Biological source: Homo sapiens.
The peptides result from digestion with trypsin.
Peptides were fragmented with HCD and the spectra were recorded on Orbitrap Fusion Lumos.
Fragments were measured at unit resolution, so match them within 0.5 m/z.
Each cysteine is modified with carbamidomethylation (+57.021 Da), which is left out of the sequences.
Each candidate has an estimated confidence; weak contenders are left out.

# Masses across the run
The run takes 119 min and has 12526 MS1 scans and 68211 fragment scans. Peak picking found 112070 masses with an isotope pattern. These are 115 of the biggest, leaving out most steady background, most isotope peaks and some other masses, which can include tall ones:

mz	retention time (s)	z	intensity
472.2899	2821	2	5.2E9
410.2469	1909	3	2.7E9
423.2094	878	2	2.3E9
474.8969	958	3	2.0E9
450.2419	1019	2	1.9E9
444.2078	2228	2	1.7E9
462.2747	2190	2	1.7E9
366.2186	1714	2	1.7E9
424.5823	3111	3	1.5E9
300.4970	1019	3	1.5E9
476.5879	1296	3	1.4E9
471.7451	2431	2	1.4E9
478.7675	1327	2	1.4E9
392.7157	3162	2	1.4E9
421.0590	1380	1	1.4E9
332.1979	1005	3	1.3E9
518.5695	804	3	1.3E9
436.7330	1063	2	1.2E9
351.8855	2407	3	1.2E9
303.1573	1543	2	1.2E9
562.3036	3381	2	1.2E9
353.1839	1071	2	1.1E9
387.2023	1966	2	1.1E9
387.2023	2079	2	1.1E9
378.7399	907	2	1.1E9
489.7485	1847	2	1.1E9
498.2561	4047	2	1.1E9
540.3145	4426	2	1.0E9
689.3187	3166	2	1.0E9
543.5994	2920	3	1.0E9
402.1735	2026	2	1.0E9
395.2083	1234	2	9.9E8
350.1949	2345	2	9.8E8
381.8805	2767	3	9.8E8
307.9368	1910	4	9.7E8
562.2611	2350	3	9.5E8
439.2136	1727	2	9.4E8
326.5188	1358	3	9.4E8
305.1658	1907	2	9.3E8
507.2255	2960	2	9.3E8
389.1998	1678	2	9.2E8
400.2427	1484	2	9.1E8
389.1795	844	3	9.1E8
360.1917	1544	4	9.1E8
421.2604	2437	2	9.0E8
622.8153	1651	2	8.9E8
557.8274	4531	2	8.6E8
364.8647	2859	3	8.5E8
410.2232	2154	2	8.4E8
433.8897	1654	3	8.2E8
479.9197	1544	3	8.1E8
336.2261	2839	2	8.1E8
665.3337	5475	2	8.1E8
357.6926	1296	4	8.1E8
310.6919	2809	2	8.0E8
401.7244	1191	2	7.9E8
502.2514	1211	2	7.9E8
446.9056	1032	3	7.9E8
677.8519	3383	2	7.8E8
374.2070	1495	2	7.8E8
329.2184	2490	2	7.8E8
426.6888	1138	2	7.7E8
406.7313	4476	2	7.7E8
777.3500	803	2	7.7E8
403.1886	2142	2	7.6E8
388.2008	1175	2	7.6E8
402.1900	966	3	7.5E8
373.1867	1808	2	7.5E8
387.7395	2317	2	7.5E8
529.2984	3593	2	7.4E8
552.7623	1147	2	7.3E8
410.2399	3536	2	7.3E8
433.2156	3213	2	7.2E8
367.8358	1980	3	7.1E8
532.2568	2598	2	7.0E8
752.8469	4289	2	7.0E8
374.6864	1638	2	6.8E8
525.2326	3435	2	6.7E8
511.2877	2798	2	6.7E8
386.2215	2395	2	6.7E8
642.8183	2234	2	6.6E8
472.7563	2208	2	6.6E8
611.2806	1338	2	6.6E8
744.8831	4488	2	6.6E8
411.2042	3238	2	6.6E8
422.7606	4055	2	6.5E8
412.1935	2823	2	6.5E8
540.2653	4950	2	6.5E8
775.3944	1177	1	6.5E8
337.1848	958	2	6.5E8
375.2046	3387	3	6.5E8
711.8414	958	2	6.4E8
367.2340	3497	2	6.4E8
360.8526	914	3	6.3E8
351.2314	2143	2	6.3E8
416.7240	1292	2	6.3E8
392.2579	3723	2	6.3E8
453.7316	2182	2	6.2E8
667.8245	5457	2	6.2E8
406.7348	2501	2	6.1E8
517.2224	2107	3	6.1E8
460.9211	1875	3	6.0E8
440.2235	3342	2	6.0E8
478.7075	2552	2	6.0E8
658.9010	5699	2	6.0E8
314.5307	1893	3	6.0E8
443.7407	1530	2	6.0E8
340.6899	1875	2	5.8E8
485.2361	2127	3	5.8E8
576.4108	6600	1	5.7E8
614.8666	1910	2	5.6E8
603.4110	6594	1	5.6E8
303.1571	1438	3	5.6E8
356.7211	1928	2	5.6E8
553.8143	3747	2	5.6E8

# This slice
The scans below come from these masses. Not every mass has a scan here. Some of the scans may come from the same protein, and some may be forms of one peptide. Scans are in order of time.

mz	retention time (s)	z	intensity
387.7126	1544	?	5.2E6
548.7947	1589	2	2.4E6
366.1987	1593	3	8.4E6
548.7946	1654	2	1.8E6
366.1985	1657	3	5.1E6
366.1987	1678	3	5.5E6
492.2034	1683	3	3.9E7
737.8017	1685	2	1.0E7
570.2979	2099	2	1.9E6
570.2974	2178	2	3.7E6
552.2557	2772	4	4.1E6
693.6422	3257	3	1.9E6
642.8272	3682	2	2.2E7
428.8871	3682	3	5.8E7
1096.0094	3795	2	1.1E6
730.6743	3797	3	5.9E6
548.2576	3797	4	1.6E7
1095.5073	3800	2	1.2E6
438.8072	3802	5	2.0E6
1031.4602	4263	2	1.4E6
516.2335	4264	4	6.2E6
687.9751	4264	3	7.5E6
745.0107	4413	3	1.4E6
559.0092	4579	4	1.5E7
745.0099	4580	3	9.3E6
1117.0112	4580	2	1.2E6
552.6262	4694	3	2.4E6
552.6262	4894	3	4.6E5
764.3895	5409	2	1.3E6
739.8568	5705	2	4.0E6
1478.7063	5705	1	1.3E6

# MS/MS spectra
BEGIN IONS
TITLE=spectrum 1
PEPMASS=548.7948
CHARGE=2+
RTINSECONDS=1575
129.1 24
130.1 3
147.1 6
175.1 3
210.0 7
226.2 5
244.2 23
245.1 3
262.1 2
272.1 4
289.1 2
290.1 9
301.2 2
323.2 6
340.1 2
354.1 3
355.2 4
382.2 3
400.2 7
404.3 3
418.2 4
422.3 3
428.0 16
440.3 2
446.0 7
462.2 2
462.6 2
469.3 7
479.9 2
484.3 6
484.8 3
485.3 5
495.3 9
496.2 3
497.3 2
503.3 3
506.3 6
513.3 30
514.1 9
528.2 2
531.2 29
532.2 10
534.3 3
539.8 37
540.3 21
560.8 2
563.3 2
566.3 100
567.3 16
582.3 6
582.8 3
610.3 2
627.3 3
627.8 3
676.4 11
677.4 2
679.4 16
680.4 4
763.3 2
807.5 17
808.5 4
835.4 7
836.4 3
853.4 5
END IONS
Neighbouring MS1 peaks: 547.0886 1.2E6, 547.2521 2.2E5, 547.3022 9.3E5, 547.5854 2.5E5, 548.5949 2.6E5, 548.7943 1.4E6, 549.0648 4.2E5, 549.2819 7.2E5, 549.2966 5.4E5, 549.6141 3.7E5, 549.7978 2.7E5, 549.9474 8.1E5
Best candidate: ECKLPPQPK (confidence 0.99)
Peak annotations: 147.1: y1 | 244.2: y2 | 469.3: y4 | 566.3: y5 | 679.4: y6 | 807.5: y7 | 290.1: b2 | 418.2: b3 | 531.2: b4 | 853.4: b7 | 129.1: y1-H2O | 226.2: y2-H2O | 355.2: y3-NH3 | 272.1: b2-H2O | 400.2: b3-H2O | 513.3: b4-H2O | 610.3: b5-H2O | 835.4: b7-H2O | 262.1: a2 | 503.3: a4 | 539.8: precursor-H2O^2 | 514.1: b4-H2O iso1 | 532.2: b4 iso1 | 567.3: y5 iso1 | 680.4: y6 iso1 | 808.5: y7 iso1

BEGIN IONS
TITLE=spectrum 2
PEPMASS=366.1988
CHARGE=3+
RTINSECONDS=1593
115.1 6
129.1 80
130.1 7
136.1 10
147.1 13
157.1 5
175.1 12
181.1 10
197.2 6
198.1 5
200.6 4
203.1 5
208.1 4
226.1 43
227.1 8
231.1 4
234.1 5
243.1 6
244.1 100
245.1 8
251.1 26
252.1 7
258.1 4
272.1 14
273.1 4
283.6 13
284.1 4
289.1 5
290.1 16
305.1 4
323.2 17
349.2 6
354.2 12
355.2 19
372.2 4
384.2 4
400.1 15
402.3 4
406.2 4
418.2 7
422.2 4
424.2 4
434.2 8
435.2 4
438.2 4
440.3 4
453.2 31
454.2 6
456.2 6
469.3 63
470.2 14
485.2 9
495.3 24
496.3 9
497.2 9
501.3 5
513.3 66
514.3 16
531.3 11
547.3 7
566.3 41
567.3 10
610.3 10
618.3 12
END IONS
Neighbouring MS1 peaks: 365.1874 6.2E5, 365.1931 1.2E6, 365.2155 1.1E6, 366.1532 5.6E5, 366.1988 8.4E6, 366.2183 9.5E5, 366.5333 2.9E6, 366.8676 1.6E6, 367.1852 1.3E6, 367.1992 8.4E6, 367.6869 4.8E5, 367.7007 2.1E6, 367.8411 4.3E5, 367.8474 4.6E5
The same neutral mass as scan 1, in a different charge state and at about the same time. The peaks in common include that scan's b2, b3, b4, y1, y2, y4 and y5.
Best candidate: ECKLPPQPK (confidence 0.99)
Peak annotations: 147.1: y1 | 244.1: y2 | 372.2: y3 | 469.3: y4 | 566.3: y5 | 283.6: y5^2 | 290.1: b2 | 418.2: b3 | 531.3: b4 | 129.1: y1-H2O | 226.1: y2-H2O | 355.2: y3-NH3 | 272.1: b2-H2O | 400.1: b3-H2O | 513.3: b4-H2O | 610.3: b5-H2O | 354.2: y3-H2O or b6-H2O^2 | 470.2: y4 iso1 | 514.3: b4-H2O iso1 | 567.3: y5 iso1

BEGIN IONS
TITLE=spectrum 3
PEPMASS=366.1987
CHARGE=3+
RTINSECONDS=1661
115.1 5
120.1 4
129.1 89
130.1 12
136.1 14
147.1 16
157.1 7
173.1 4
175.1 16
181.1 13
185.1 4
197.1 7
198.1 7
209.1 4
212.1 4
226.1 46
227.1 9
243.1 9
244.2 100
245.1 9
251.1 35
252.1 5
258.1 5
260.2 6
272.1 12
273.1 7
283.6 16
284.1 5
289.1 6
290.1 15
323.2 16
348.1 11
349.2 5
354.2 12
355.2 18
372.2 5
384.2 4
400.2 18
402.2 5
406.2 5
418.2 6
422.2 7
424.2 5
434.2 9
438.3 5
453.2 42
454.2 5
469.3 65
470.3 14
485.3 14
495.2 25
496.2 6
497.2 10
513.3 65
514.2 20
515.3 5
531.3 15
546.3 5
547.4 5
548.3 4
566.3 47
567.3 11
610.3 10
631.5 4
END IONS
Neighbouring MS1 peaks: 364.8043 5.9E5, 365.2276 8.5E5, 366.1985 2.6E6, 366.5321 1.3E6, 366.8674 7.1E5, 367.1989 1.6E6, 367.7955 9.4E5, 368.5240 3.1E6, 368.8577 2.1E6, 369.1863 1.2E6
Same precursor as scan 2. Shared peaks include that scan's b3, b4, y1, y2, y3, y4, y5 and y5^2.
Best candidate: ECKLPPQPK (confidence 0.99)
Peak annotations: 147.1: y1 | 244.2: y2 | 372.2: y3 | 469.3: y4 | 566.3: y5 | 283.6: y5^2 | 290.1: b2 | 418.2: b3 | 531.3: b4 | 129.1: y1-H2O | 226.1: y2-H2O | 355.2: y3-NH3 | 272.1: b2-H2O | 400.2: b3-H2O | 513.3: b4-H2O | 610.3: b5-H2O | 354.2: y3-H2O or b6-H2O^2 | 470.3: y4 iso1 | 514.2: b4-H2O iso1 | 567.3: y5 iso1

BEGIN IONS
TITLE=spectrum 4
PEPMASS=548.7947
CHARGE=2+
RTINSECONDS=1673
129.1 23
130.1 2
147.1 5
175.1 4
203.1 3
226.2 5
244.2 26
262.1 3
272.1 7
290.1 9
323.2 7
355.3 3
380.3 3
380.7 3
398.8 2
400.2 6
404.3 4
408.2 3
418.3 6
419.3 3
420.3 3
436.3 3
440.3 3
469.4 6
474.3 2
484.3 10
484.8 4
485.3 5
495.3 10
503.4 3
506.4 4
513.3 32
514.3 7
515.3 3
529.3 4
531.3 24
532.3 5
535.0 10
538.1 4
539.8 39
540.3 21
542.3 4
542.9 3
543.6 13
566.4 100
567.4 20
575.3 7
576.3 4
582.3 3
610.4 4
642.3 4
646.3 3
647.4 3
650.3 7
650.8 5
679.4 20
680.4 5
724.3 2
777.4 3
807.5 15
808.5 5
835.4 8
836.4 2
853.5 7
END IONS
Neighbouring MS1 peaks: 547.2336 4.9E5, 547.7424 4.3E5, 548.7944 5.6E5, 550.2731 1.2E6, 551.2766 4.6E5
The same precursor as scan 1, but 2 min later. The peaks in common include scan 1's b4, b7, y1, y2, y4, y5, y6 and y7.
Best candidate: ECKLPPQPK (confidence 0.99)
Peak annotations: 147.1: y1 | 244.2: y2 | 469.4: y4 | 566.4: y5 | 679.4: y6 | 807.5: y7 | 484.3: y8^2 | 290.1: b2 | 418.3: b3 | 531.3: b4 | 853.5: b7 | 129.1: y1-H2O | 226.2: y2-H2O | 355.3: y3-NH3 | 272.1: b2-H2O | 400.2: b3-H2O | 513.3: b4-H2O | 610.4: b5-H2O | 835.4: b7-H2O | 262.1: a2 | 539.8: precursor-H2O^2 | 532.3: b4 iso1 | 567.4: y5 iso1 | 680.4: y6 iso1 | 808.5: y7 iso1

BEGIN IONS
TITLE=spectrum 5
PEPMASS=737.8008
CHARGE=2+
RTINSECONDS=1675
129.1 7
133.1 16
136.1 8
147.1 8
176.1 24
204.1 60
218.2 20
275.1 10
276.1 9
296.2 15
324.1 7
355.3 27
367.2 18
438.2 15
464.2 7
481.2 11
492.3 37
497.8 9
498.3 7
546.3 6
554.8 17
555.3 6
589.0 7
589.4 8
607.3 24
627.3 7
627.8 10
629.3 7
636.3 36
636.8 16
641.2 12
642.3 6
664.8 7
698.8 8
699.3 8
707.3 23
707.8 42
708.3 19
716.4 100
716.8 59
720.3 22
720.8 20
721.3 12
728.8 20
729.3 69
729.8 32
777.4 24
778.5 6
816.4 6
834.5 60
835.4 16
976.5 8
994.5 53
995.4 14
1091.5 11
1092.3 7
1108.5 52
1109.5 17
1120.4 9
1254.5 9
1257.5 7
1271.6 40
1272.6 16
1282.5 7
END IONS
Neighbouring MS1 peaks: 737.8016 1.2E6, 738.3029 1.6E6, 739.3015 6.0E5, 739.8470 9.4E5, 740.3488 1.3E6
Best candidate: (+43.01)-CYNCGGLDHHAK (confidence 0.90)
Peak annotations: 147.1: y1 | 218.2: y2 | 355.3: y3 | 492.3: y4 | 607.3: y5 | 720.3: y6 | 777.4: y7 | 834.5: y8 | 994.5: y9 | 497.8: y9^2 | 1108.5: y10 | 554.8: y10^2 | 1271.6: y11 | 636.3: y11^2 | 204.1: b1 | 367.2: b2 | 481.2: b3 | 641.2: b4 | 1120.4: b9 | 1257.5: b10 | 629.3: b10^2 | 664.8: b11^2 | 129.1: y1-H2O | 589.4: y5-H2O | 816.4: y8-H2O | 976.5: y9-H2O | 1091.5: y10-NH3 | 1254.5: y11-NH3 | 627.3: y11-H2O^2 | 464.2: b3-NH3 | 176.1: a1 | 729.3: precursor-H2O^2 | 136.1: imm(Y) | 642.3: b4 iso1 | 778.5: y7 iso1 | 835.4: y8 iso1 | 995.4: y9 iso1 | 1092.3: y10-NH3 iso1 | 1109.5: y10 iso1 | 1272.6: y11 iso1

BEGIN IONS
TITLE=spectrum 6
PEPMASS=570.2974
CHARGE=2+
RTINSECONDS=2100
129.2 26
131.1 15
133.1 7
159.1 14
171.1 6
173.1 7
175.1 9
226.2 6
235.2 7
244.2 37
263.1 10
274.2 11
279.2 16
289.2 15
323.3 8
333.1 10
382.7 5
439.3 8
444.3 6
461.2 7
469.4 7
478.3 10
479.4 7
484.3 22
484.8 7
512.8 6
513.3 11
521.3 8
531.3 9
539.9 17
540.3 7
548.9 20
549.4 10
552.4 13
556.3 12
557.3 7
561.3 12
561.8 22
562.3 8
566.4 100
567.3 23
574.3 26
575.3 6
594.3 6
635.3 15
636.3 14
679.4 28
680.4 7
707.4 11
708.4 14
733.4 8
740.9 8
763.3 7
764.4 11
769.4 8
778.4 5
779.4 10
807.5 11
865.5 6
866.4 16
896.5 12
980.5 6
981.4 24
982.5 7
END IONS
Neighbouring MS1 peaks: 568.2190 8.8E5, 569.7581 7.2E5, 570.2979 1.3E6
Compared with scan 1, this peptide measures about 43.01 Da heavier. Shared peaks include scan 1's y2, y4, y5, y6 and y7. Moved by the same mass: that scan's b2 to 333.1, b3 to 461.2, b4 to 574.3, b7 to 896.5.
Best candidate: (+43.01)-ECKLPPQPK (confidence 0.90)
Peak annotations: 244.2: y2 | 469.4: y4 | 235.2: y4^2 | 566.4: y5 | 679.4: y6 | 807.5: y7 | 484.3: y8^2 | 173.1: b1 | 333.1: b2 | 461.2: b3 | 574.3: b4 | 896.5: b7 | 129.2: y1-H2O | 226.2: y2-H2O | 549.4: y5-NH3 | 444.3: b3-NH3 | 556.3: b4-H2O | 561.3: precursor-H2O^2 | 567.3: y5 iso1 | 575.3: b4 iso1 | 680.4: y6 iso1

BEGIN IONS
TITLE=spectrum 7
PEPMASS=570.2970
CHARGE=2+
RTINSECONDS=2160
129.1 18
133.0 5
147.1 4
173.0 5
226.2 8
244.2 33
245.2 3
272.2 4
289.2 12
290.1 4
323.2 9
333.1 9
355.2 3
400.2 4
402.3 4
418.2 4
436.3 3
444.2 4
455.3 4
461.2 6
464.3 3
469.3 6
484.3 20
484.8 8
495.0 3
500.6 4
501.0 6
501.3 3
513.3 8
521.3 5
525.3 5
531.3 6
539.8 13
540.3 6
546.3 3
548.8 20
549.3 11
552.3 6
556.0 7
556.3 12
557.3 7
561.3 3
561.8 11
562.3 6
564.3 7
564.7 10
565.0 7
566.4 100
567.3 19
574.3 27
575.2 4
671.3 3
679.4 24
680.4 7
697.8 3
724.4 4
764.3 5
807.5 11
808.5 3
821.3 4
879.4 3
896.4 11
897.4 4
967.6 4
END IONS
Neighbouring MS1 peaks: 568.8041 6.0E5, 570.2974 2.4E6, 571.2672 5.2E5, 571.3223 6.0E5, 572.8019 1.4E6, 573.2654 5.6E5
The same precursor as scan 6. The peaks in common include that scan's b4, b7, y2, y4, y5, y6, y7 and y8^2.
Best candidate: (+43.01)-ECKLPPQPK (confidence 0.90)
Peak annotations: 147.1: y1 | 244.2: y2 | 469.3: y4 | 566.4: y5 | 679.4: y6 | 807.5: y7 | 967.6: y8 | 484.3: y8^2 | 173.0: b1 | 333.1: b2 | 461.2: b3 | 574.3: b4 | 671.3: b5 | 896.4: b7 | 129.1: y1-H2O | 226.2: y2-H2O | 355.2: y3-NH3 | 549.3: y5-NH3 | 444.2: b3-NH3 | 556.3: b4-H2O | 879.4: b7-NH3 | 546.3: a4 | 567.3: y5 iso1 | 575.2: b4 iso1 | 680.4: y6 iso1 | 808.5: y7 iso1 | 897.4: b7 iso1

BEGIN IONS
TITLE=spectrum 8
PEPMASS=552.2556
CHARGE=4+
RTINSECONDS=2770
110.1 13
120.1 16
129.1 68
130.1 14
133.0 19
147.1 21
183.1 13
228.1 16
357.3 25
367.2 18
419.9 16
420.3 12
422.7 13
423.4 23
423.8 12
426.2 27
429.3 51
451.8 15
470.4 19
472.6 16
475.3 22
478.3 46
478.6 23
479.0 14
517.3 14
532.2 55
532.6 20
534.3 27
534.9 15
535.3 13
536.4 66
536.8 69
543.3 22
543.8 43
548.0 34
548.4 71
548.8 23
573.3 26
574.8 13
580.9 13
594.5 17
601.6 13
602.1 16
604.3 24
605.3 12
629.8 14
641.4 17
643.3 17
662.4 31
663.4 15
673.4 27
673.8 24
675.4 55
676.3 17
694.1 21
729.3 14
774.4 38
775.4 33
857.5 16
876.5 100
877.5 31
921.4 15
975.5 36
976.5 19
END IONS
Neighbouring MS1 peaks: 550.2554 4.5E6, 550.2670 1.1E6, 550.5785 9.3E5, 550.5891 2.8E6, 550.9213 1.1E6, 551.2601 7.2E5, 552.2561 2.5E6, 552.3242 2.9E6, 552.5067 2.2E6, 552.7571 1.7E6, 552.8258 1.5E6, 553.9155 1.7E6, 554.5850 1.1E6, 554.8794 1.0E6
Best candidate: KCHFCQSISHM(+15.99)VASCPLK (confidence 0.99)
Peak annotations: 147.1: y1 | 357.3: y3 | 517.3: y4 | 604.3: y5 | 675.4: y6 | 774.4: y7 | 921.4: y8 | 629.8: y11^2 | 673.4: y12^2 | 426.2: b3 | 367.2: b5^2 | 574.8: b9^2 | 643.3: b10^2 | 429.3: b10^3 | 478.3: b11^3 | 129.1: y1-H2O | 573.3: b4 or y10^2 | 548.0: precursor-H2O^4 | 110.1: imm(H) | 120.1: imm(F) | 605.3: y5 iso1 | 676.3: y6 iso1

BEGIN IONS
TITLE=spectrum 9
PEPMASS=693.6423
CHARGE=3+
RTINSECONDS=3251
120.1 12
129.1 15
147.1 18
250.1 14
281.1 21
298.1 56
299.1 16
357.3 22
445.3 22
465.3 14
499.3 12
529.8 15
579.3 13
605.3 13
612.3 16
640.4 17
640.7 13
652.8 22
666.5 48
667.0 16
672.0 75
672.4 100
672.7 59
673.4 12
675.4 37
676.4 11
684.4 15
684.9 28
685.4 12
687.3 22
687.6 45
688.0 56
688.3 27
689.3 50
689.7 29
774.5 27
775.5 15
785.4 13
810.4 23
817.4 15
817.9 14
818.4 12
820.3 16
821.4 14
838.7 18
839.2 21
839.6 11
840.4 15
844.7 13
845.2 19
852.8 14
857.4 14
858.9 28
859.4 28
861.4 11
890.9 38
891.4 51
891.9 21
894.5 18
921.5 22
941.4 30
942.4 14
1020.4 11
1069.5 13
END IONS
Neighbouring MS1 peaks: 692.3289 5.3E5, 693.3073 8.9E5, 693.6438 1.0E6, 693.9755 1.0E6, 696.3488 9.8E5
Best candidate: CHFCQSISHM(+15.99)VASCPLK as its M+1 isotope (confidence 0.99)
Peak annotations: 147.1: y1 | 357.3: y3 | 675.4: y6 | 774.5: y7 | 921.5: y8 | 529.8: y9^2 | 817.4: y14^2 | 891.4: y15^2 | 640.4: y16^3 | 298.1: b2 | 445.3: b3 | 605.3: b4 | 820.3: b6 | 1020.4: b8 | 579.3: b9^2 | 652.8: b10^2 | 861.4: b14^2 | 129.1: y1-H2O | 499.3: y4-H2O | 687.6: precursor-H2O^3 | 120.1: imm(F) | 676.4: y6 iso1 | 775.5: y7 iso1

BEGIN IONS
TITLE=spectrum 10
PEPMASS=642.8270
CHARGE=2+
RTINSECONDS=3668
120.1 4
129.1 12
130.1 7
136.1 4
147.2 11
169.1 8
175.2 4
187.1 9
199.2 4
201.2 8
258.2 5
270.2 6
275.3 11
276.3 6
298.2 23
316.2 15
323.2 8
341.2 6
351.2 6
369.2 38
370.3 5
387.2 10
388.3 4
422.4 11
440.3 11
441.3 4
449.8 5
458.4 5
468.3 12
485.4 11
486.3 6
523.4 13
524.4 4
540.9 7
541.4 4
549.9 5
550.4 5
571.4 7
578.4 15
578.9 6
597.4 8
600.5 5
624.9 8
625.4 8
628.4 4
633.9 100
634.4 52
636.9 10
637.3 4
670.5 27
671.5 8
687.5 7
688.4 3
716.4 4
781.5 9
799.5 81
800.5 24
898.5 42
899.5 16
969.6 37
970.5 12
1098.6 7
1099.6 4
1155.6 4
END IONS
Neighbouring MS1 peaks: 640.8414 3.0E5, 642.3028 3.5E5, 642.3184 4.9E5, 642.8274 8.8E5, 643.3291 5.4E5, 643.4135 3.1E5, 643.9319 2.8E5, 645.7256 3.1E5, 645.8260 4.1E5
Best candidate: EGEAVEFTFKK (confidence 0.99)
Peak annotations: 147.2: y1 | 275.3: y2 | 422.4: y3 | 523.4: y4 | 670.5: y5 | 799.5: y6 | 898.5: y7 | 449.8: y7^2 | 969.6: y8 | 485.4: y8^2 | 1098.6: y9 | 549.9: y9^2 | 1155.6: y10 | 578.4: y10^2 | 187.1: b2 | 316.2: b3 | 387.2: b4 | 486.3: b5 | 129.1: y1-H2O | 258.2: y2-NH3 | 781.5: y6-H2O | 169.1: b2-H2O | 298.2: b3-H2O | 369.2: b4-H2O | 468.3: b5-H2O | 597.4: b6-H2O | 458.4: a5 | 633.9: precursor-H2O^2 | 120.1: imm(F) | 370.3: b4-H2O iso1 | 388.3: b4 iso1 | 524.4: y4 iso1 | 671.5: y5 iso1 | 800.5: y6 iso1 | 899.5: y7 iso1 | 970.5: y8 iso1 | 1099.6: y9 iso1

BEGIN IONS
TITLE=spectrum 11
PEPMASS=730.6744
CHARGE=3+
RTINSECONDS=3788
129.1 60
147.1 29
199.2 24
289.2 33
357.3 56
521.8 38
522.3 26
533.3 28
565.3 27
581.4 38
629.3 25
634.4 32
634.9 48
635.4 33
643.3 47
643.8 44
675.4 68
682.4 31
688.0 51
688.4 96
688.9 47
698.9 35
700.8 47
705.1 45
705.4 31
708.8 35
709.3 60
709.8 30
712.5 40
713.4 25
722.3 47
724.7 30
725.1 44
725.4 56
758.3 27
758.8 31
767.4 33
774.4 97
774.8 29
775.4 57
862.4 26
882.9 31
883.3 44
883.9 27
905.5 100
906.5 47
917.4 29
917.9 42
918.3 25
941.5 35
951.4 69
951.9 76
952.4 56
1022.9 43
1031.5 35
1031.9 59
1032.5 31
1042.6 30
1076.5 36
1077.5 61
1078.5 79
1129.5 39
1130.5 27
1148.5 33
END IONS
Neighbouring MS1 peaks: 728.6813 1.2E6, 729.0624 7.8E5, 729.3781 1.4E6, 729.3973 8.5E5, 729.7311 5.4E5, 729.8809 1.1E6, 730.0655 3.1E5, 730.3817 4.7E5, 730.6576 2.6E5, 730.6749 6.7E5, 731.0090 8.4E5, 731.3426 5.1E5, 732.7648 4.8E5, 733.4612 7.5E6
Relative to scan 8, this peptide measures about 15.99 Da lighter. Shared peaks include that scan's b10^2, y1, y3, y6 and y7. Shifted by that mass: scan 8's y8 to 905.5.
Best candidate: KCHFCQSISHMVASCPLK (confidence 0.99)
Peak annotations: 147.1: y1 | 357.3: y3 | 675.4: y6 | 774.4: y7 | 905.5: y8 | 1042.6: y9 | 521.8: y9^2 | 1129.5: y10 | 565.3: y10^2 | 883.3: y15^2 | 951.9: y16^2 | 1031.9: y17^2 | 289.2: b2 | 1148.5: b9 | 643.3: b10^2 | 708.8: b11^2 | 758.3: b12^2 | 917.9: b15^2 | 129.1: y1-H2O | 725.1: precursor-H2O^3 | 906.5: y8 iso1 | 1130.5: y10 iso1

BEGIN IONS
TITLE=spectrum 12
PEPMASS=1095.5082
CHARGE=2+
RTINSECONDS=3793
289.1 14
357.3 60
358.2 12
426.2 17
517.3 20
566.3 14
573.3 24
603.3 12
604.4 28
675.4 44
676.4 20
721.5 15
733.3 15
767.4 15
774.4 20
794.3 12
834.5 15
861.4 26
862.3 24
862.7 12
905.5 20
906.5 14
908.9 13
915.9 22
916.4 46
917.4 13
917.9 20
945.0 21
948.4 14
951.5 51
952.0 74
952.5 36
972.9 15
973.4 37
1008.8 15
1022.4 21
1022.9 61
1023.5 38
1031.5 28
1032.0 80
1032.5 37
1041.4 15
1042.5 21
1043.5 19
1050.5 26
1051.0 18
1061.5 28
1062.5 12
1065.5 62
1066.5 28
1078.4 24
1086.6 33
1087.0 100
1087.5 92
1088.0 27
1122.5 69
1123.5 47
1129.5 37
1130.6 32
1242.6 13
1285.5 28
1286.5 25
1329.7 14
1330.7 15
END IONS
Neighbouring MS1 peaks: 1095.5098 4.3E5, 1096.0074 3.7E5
Same neutral mass as scan 11, at another charge and at about the same time. Shared peaks include that scan's y3, y6, y7, y8, y9, y10, y16^2 and y17^2.
Best candidate: KCHFCQSISHMVASCPLK (confidence 0.99)
Peak annotations: 357.3: y3 | 517.3: y4 | 604.4: y5 | 675.4: y6 | 774.4: y7 | 905.5: y8 | 1042.5: y9 | 1129.5: y10 | 1242.6: y11 | 1329.7: y12 | 951.5: y16^2 | 1031.5: y17^2 | 289.1: b2 | 426.2: b3 | 573.3: b4 | 733.3: b5 | 861.4: b6 | 948.4: b7 | 1061.5: b8 | 1285.5: b10 | 1022.4: b17^2 or y17-H2O^2 | 1086.6: precursor-H2O^2 | 1087.5: precursor-NH3^2 | 358.2: y3 iso1 | 676.4: y6 iso1 | 906.5: y8 iso1 | 1062.5: b8 iso1 | 1130.6: y10 iso1 | 1286.5: b10 iso1

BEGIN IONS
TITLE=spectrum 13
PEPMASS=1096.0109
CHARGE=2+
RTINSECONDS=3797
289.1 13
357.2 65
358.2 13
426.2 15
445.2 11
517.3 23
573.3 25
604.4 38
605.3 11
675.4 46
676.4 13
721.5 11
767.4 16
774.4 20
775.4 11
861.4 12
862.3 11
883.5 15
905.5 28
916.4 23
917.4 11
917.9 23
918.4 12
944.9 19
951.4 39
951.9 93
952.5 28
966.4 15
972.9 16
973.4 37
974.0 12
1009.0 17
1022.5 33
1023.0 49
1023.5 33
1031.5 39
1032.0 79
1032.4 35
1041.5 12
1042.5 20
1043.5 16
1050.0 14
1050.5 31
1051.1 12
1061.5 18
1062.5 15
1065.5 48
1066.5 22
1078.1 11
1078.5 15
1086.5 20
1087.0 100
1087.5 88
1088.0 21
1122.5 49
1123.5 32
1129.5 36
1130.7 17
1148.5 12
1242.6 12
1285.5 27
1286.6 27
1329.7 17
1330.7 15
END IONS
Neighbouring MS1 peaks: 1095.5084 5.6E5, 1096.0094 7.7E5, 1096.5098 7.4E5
Best candidate: KCHFCQSISHMVASCPLK as its M+1 isotope (confidence 0.99)
Peak annotations: 357.2: y3 | 517.3: y4 | 604.4: y5 | 675.4: y6 | 774.4: y7 | 905.5: y8 | 1042.5: y9 | 1129.5: y10 | 1242.6: y11 | 1329.7: y12 | 951.4: y16^2 | 1031.5: y17^2 | 289.1: b2 | 426.2: b3 | 573.3: b4 | 861.4: b6 | 1061.5: b8 | 1148.5: b9 | 1285.5: b10 | 1022.5: b17^2 or y17-H2O^2 | 1086.5: precursor-H2O^2 | 358.2: y3 iso1 | 605.3: y5 iso1 | 676.4: y6 iso1 | 775.4: y7 iso1 | 1062.5: b8 iso1 | 1130.7: y10 iso1 | 1286.6: b10 iso1 | 1330.7: y12 iso1

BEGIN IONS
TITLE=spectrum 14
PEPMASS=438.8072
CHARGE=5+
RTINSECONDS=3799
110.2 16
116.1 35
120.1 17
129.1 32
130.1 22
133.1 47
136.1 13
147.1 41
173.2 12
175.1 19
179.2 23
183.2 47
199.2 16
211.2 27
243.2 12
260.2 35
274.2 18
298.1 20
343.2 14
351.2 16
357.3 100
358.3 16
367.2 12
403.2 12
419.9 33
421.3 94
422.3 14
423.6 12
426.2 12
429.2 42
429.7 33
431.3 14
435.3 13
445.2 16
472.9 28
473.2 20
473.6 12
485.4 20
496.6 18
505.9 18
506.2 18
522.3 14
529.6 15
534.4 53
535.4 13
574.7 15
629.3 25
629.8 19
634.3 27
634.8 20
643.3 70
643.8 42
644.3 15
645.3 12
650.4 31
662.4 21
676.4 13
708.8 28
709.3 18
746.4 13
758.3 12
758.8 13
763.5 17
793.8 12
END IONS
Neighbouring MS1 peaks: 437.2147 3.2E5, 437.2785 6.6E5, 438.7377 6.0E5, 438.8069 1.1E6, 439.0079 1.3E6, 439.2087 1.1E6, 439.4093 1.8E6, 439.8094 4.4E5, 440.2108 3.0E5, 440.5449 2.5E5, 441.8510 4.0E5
Same neutral mass as scan 11, at another charge and at about the same time. Recurring here: that scan's b10^2, b11^2, b12^2, y1 and y3.
Best candidate: KCHFCQSISHMVASCPLK (confidence 0.99)
Peak annotations: 147.1: y1 | 260.2: y2 | 357.3: y3 | 426.2: b3 | 367.2: b5^2 | 431.3: b6^2 | 574.7: b9^2 | 643.3: b10^2 | 429.2: b10^3 | 708.8: b11^2 | 758.3: b12^2 | 793.8: b13^2 | 129.1: y1-H2O | 243.2: y2-NH3 | 110.2: imm(H) | 120.1: imm(F) | 358.3: y3 iso1

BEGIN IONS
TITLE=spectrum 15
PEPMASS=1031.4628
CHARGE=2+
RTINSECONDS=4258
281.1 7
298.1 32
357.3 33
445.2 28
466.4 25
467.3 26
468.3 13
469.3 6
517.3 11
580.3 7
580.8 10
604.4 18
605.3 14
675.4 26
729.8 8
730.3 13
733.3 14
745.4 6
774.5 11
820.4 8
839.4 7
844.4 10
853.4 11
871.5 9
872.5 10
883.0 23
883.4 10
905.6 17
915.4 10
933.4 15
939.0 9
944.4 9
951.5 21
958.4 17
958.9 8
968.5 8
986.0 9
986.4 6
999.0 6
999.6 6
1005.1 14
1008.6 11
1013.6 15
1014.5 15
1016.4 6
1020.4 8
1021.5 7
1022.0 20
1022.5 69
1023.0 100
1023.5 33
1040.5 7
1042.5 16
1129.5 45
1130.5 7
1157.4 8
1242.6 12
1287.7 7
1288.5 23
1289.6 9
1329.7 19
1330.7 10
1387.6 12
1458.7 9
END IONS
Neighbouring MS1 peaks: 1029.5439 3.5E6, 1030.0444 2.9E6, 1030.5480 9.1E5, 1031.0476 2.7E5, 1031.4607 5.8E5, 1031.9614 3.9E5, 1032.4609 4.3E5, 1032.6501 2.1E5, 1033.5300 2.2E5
Against scan 11, this peptide measures about 128.09 Da lighter. Shared peaks include scan 11's y3, y6, y7, y8, y9, y10, y15^2 and y16^2. Moved by the same mass, divided by the ion's charge: that scan's b9 to 1020.4 (b8 here), b15^2 to 853.4 (b14^2 here).
Best candidate: CHFCQSISHMVASCPLK (confidence 0.99)
Peak annotations: 357.3: y3 | 517.3: y4 | 604.4: y5 | 675.4: y6 | 774.5: y7 | 905.6: y8 | 1042.5: y9 | 1129.5: y10 | 1242.6: y11 | 1329.7: y12 | 883.0: y15^2 | 951.5: y16^2 | 298.1: b2 | 445.2: b3 | 733.3: b5 | 820.4: b6 | 933.4: b7 | 1020.4: b8 | 1157.4: b9 | 1288.5: b10 | 1387.6: b11 | 1458.7: b12 | 853.4: b14^2 | 958.4: b16^2 | 281.1: b2-NH3 | 915.4: b7-H2O | 1022.5: precursor-H2O^2 | 1130.5: y10 iso1 | 1289.6: b10 iso1 | 1330.7: y12 iso1

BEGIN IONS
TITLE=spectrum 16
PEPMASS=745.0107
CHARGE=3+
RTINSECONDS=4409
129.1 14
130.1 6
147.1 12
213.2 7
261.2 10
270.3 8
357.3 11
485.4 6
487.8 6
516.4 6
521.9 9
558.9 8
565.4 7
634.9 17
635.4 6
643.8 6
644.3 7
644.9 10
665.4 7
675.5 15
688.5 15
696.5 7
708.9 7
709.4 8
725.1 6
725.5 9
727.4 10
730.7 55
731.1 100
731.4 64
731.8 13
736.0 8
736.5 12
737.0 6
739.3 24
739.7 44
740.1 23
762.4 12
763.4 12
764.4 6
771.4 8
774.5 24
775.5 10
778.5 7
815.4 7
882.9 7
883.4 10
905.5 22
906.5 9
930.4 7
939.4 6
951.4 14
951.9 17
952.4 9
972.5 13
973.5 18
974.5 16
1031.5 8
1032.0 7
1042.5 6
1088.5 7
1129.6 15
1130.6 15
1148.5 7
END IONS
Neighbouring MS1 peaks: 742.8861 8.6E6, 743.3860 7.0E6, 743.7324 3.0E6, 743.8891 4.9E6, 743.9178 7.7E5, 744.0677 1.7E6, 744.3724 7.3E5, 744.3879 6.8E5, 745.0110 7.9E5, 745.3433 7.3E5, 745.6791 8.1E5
Compared with scan 12, this peptide measures about 43.01 Da heavier. The peaks in common include that scan's y3, y6, y7, y8, y9, y10, y16^2 and y17^2.
Best candidate: K(+43.01)CHFCQSISHMVASCPLK (confidence 0.75) / (+43.01)-KCHFCQSISHMVASCPLK (confidence 0.10)
Peak annotations for the leading candidate: 147.1: y1 | 357.3: y3 | 675.5: y6 | 774.5: y7 | 905.5: y8 | 1042.5: y9 | 521.9: y9^2 | 1129.6: y10 | 565.4: y10^2 | 882.9: y15^2 | 951.9: y16^2 | 634.9: y16^3 | 1031.5: y17^2 | 730.7: b11^2 | 815.4: b13^2 | 129.1: y1-H2O | 973.5: b7-H2O | 739.3: precursor-H2O^3 | 775.5: y7 iso1 | 906.5: y8 iso1

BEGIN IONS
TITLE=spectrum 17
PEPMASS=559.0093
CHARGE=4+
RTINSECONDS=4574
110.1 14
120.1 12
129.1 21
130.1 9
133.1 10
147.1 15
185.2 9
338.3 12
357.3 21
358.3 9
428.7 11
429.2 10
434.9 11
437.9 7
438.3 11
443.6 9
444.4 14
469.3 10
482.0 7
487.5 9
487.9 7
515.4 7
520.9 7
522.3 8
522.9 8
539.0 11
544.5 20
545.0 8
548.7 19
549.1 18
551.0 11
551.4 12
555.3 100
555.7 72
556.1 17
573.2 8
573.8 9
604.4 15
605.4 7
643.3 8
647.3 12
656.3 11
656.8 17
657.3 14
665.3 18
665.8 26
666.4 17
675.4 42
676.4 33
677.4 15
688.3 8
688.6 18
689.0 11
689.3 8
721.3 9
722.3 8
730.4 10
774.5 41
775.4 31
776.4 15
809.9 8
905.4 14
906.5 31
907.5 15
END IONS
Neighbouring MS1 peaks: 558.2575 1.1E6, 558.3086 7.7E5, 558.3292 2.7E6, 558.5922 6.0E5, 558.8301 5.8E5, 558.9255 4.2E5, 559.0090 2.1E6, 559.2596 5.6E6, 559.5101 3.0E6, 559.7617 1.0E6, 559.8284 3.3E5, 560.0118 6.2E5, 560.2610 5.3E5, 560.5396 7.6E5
Best candidate: (+43.01)-KCHFCQSISHMVASCPLK (confidence 0.45) / K(+43.01)CHFCQSISHMVASCPLK (confidence 0.30)
Peak annotations for the leading candidate: 147.1: y1 | 357.3: y3 | 604.4: y5 | 675.4: y6 | 338.3: y6^2 | 774.5: y7 | 905.4: y8 | 688.3: y17^3 | 469.3: b3 | 730.4: b11^2 | 110.1: imm(H) | 120.1: imm(F) | 605.4: y5 iso1

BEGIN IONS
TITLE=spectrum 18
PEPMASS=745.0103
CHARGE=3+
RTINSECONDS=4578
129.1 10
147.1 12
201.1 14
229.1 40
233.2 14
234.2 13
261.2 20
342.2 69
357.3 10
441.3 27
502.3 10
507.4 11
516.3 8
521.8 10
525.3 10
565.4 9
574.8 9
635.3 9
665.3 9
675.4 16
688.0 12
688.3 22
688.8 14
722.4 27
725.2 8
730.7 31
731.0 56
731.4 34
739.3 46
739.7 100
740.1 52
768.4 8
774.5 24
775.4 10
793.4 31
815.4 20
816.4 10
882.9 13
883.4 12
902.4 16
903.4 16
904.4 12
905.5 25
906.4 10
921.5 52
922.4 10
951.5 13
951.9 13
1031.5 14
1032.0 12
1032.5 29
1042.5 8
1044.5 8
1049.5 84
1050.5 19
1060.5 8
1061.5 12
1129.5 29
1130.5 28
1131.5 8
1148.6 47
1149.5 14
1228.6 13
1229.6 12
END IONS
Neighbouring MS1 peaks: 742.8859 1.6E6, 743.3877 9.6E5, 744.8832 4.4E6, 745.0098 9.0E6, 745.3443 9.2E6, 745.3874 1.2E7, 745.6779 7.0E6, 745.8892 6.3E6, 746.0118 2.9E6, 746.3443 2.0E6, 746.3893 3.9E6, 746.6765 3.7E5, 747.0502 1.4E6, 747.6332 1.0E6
Relative to scan 12, this peptide measures about 43.01 Da heavier. Shared peaks include scan 12's y3, y6, y7, y8, y9, y10, y16^2 and y17^2.
Best candidate: K(+43.01)CHFCQSISHMVASCPLK (confidence 0.65) / (+43.01)-KCHFCQSISHMVASCPLK (confidence 0.20)
Peak annotations for the leading candidate: 147.1: y1 | 357.3: y3 | 675.4: y6 | 774.5: y7 | 905.5: y8 | 1042.5: y9 | 521.8: y9^2 | 1129.5: y10 | 565.4: y10^2 | 882.9: y15^2 | 951.5: y16^2 | 1031.5: y17^2 | 688.3: y17^3 | 730.7: b11^2 | 815.4: b13^2 | 129.1: y1-H2O | 441.3: a3 | 739.3: precursor-H2O^3 | 775.4: y7 iso1 | 906.4: y8 iso1

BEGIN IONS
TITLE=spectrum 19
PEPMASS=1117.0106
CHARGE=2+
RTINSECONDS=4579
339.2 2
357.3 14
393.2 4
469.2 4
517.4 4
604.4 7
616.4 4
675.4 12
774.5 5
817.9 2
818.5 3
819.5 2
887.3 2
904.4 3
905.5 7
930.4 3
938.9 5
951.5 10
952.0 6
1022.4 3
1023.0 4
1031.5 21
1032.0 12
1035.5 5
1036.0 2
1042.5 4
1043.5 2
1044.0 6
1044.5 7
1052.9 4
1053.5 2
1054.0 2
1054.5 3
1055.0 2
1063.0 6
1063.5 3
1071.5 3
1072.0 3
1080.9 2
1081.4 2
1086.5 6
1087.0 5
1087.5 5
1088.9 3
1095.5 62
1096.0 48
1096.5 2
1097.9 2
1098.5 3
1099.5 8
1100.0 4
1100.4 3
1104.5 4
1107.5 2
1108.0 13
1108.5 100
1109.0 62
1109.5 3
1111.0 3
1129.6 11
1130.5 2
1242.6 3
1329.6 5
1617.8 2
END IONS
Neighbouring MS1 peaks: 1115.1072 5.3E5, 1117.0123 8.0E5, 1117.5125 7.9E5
Compared with scan 12, the neutral mass is about 43.00 Da heavier. The peaks in common include that scan's y7, y8, y9, y10, y11, y12, y16^2 and y17^2. Moved by the same mass: scan 12's b3 to 469.2, b4 to 616.4, b6 to 904.4, b8 to 1104.5.
Best candidate: (+43.01)-KCHFCQSISHMVASCPLK (confidence 0.50) / K(+43.01)CHFCQSISHMVASCPLK (confidence 0.35)
Peak annotations for the leading candidate: 357.3: y3 | 517.4: y4 | 604.4: y5 | 675.4: y6 | 774.5: y7 | 905.5: y8 | 1042.5: y9 | 1129.6: y10 | 1242.6: y11 | 1329.6: y12 | 1617.8: y14 | 951.5: y16^2 | 1031.5: y17^2 | 469.2: b3 | 616.4: b4 | 904.4: b6 | 1104.5: b8 | 339.2: y3-H2O | 887.3: b6-NH3 | 1086.5: b8-H2O | 1108.0: precursor-H2O^2 | 1109.0: precursor-NH3^2 | 1043.5: y9 iso1 | 1130.5: y10 iso1

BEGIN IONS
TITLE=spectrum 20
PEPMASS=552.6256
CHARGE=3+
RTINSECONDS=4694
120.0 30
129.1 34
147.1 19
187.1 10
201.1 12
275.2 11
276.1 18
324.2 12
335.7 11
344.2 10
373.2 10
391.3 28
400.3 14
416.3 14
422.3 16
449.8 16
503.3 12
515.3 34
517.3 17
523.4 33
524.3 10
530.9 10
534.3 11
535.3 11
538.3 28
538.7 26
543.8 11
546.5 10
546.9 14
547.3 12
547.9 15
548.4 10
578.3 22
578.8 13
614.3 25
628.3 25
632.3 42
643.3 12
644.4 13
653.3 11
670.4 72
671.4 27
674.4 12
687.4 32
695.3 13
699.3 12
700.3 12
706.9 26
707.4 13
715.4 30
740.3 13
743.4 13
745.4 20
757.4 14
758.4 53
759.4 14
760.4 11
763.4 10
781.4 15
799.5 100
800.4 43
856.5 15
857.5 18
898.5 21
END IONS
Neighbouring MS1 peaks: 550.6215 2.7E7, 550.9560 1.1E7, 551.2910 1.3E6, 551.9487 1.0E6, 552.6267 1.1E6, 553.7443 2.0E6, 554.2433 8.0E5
Relative to scan 10, the neutral mass is about 371.22 Da heavier. The peaks in common include that scan's y2, y3, y4, y5, y6, y7, y7^2 and y10^2. Shifted by that mass: that scan's b3 to 687.4 (b6 here), b4 to 758.4 (b7 here), b5 to 857.5 (b8 here).
Best candidate: (+43.01)-SLKEGEAVEFTFKK (confidence 0.80)
Peak annotations: 147.1: y1 | 275.2: y2 | 422.3: y3 | 523.4: y4 | 670.4: y5 | 799.5: y6 | 400.3: y6^2 | 898.5: y7 | 449.8: y7^2 | 578.3: y10^2 | 706.9: y12^2 | 763.4: y13^2 | 687.4: b6 | 758.4: b7 | 857.5: b8 | 129.1: y1-H2O | 653.3: y5-NH3 | 781.4: y6-H2O | 344.2: b6^2 or a3 | 546.9: precursor-H2O^3 | 120.0: imm(F) | 524.3: y4 iso1 | 671.4: y5 iso1 | 759.4: b7 iso1 | 800.4: y6 iso1

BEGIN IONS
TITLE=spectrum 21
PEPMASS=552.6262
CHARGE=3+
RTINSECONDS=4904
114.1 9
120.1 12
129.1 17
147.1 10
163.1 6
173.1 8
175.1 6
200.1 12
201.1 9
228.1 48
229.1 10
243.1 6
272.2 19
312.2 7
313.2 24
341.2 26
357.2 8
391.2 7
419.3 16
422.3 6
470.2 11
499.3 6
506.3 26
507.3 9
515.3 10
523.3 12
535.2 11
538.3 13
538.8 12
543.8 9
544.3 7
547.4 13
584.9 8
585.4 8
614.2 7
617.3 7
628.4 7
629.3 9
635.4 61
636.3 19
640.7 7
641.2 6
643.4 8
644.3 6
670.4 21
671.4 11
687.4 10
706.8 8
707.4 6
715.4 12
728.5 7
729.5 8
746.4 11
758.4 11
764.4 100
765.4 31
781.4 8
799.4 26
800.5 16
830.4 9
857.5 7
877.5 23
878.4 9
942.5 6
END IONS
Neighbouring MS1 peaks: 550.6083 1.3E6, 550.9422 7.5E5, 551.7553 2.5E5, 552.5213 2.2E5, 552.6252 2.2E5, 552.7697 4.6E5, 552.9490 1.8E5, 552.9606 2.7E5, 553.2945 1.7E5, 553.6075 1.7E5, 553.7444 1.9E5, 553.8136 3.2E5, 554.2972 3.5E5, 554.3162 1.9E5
Against scan 10, the neutral mass is about 371.22 Da heavier. Shared peaks include scan 10's y1, y3, y4, y5 and y6. Shifted by that mass: scan 10's b3 to 687.4 (b6 here), b4 to 758.4 (b7 here), b5 to 857.5 (b8 here).
Best candidate: (+43.01)-SLKEGEAVEFTFKK (confidence 0.55) / SLK(+43.01)EGEAVEFTFKK (confidence 0.10)
Peak annotations for the leading candidate: 147.1: y1 | 422.3: y3 | 523.3: y4 | 670.4: y5 | 799.4: y6 | 706.8: y12^2 | 687.4: b6 | 758.4: b7 | 857.5: b8 | 129.1: y1-H2O | 506.3: y4-NH3 | 781.4: y6-H2O | 746.4: b13-H2O^2 | 120.1: imm(F) | 507.3: y4-NH3 iso1 | 671.4: y5 iso1 | 800.5: y6 iso1

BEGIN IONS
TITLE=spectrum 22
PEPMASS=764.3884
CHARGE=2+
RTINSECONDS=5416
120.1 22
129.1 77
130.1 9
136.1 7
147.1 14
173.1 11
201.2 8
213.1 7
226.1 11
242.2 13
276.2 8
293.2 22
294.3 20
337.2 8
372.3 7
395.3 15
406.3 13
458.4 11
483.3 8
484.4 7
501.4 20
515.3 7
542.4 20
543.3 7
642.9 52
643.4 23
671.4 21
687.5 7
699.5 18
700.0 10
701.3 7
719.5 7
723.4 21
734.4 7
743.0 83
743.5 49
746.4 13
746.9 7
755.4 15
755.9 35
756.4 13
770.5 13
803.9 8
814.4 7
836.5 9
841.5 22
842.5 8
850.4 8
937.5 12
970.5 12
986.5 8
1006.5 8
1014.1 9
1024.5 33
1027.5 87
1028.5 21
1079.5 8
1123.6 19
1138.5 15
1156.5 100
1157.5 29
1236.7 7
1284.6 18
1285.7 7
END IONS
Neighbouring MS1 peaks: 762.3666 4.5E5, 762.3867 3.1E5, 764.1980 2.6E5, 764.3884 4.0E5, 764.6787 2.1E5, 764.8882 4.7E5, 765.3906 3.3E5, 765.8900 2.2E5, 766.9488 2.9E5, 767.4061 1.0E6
Best candidate: (+43.01)-SLKEGEAVEFTFK (confidence 0.85)
Peak annotations: 147.1: y1 | 294.3: y2 | 395.3: y3 | 542.4: y4 | 671.4: y5 | 770.5: y6 | 841.5: y7 | 970.5: y8 | 1027.5: y9 | 1156.5: y10 | 1284.6: y11 | 642.9: y11^2 | 699.5: y12^2 | 372.3: b3 | 501.4: b4 | 687.5: b6 | 986.5: b9 | 129.1: y1-H2O | 276.2: y2-H2O | 1138.5: y10-H2O | 226.1: b2-H2O | 483.3: b4-H2O | 755.4: precursor-H2O^2 | 120.1: imm(F) | 543.3: y4 iso1 | 842.5: y7 iso1 | 1028.5: y9 iso1 | 1157.5: y10 iso1 | 1285.7: y11 iso1

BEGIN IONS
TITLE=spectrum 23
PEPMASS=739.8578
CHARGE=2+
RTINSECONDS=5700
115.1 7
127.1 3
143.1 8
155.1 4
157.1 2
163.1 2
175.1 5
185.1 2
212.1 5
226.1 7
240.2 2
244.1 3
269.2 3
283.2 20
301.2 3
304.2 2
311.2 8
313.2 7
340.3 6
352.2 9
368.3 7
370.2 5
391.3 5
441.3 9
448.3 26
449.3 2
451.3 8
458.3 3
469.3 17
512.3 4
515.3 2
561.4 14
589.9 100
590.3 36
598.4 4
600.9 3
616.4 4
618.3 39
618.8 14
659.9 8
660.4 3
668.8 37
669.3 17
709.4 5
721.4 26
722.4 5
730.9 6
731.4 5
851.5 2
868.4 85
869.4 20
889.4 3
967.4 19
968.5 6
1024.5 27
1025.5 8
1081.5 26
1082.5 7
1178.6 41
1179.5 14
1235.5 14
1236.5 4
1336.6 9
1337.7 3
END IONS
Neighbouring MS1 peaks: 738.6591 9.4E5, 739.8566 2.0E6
Best candidate: (+43.01)-VTGPGGVFCIGSER (confidence 0.85)
Peak annotations: 175.1: y1 | 304.2: y2 | 391.3: y3 | 448.3: y4 | 561.4: y5 | 721.4: y6 | 868.4: y7 | 967.4: y8 | 1024.5: y9 | 1081.5: y10 | 1178.6: y11 | 589.9: y11^2 | 1235.5: y12 | 618.3: y12^2 | 1336.6: y13 | 668.8: y13^2 | 143.1: b1 | 244.1: b2 | 301.2: b3 | 512.3: b6 | 157.1: y1-H2O | 851.5: y7-NH3 | 659.9: y13-H2O^2 | 226.1: b2-H2O | 283.2: b3-H2O | 115.1: a1 | 370.2: a4 | 730.9: precursor-H2O^2 | 449.3: y4 iso1 | 722.4: y6 iso1 | 869.4: y7 iso1 | 968.5: y8 iso1 | 1025.5: y9 iso1 | 1082.5: y10 iso1 | 1179.5: y11 iso1 | 1236.5: y12 iso1 | 1337.7: y13 iso1

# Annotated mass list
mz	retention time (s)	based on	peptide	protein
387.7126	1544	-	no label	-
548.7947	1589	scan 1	ECKLPPQPK	LIN28A
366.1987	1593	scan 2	ECKLPPQPK	LIN28A
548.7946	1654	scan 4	ECKLPPQPK	LIN28A
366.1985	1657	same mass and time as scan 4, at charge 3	ECKLPPQPK	LIN28A
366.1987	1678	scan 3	ECKLPPQPK	LIN28A
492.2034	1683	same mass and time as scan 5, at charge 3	(+43.01)-CYNCGGLDHHAK	LIN28A (or a close relative)
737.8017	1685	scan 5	(+43.01)-CYNCGGLDHHAK	LIN28A (or a close relative)
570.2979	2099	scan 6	(+43.01)-ECKLPPQPK	LIN28A
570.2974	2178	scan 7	(+43.01)-ECKLPPQPK	LIN28A
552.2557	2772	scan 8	KCHFCQSISHM(+15.99)VASCPLK	LIN28A
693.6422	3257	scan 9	CHFCQSISHM(+15.99)VASCPLK as its M+1 isotope	LIN28A
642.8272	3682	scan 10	EGEAVEFTFKK	LIN28A
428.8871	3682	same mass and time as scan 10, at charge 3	EGEAVEFTFKK	LIN28A
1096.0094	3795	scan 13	KCHFCQSISHMVASCPLK as its M+1 isotope	LIN28A
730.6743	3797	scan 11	KCHFCQSISHMVASCPLK	LIN28A
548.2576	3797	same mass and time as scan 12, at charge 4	KCHFCQSISHMVASCPLK	LIN28A
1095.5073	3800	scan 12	KCHFCQSISHMVASCPLK	LIN28A
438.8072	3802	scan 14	KCHFCQSISHMVASCPLK	LIN28A
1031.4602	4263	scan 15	CHFCQSISHMVASCPLK	LIN28A
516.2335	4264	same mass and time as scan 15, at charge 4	CHFCQSISHMVASCPLK	LIN28A
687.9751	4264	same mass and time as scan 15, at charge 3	CHFCQSISHMVASCPLK	LIN28A
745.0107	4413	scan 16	K(+43.01)CHFCQSISHMVASCPLK (site uncertain)	LIN28A
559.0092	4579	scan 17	(+43.01)-KCHFCQSISHMVASCPLK (only a guess)	LIN28A, if the peptide is right
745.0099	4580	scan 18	K(+43.01)CHFCQSISHMVASCPLK (site uncertain)	LIN28A
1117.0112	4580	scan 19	(+43.01)-KCHFCQSISHMVASCPLK (site uncertain)	LIN28A
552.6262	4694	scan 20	(+43.01)-SLKEGEAVEFTFKK (uncertain)	LIN28A, if the peptide is right
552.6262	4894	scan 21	(+43.01)-SLKEGEAVEFTFKK (uncertain)	LIN28A, if the peptide is right
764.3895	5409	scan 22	(+43.01)-SLKEGEAVEFTFK	LIN28A
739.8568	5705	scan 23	(+43.01)-VTGPGGVFCIGSER	LIN28A
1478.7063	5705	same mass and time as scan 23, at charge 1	(+43.01)-VTGPGGVFCIGSER	LIN28A

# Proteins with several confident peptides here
- Scans 1, 2, 3, 4, 5, 6, 7, 8, 9, 10, 11, 12, 13, 14, 15, 16, 18, 19, 22 and 23: 7 peptides of Protein lin-28 homolog A (LIN28A, Q9H9Z2). These scans cover residues 86-99, 109-122 and 139-177 of its 209 residues. 1 of the peptides could also come from a close relative. Scans 17, 20 and 21 may belong here too.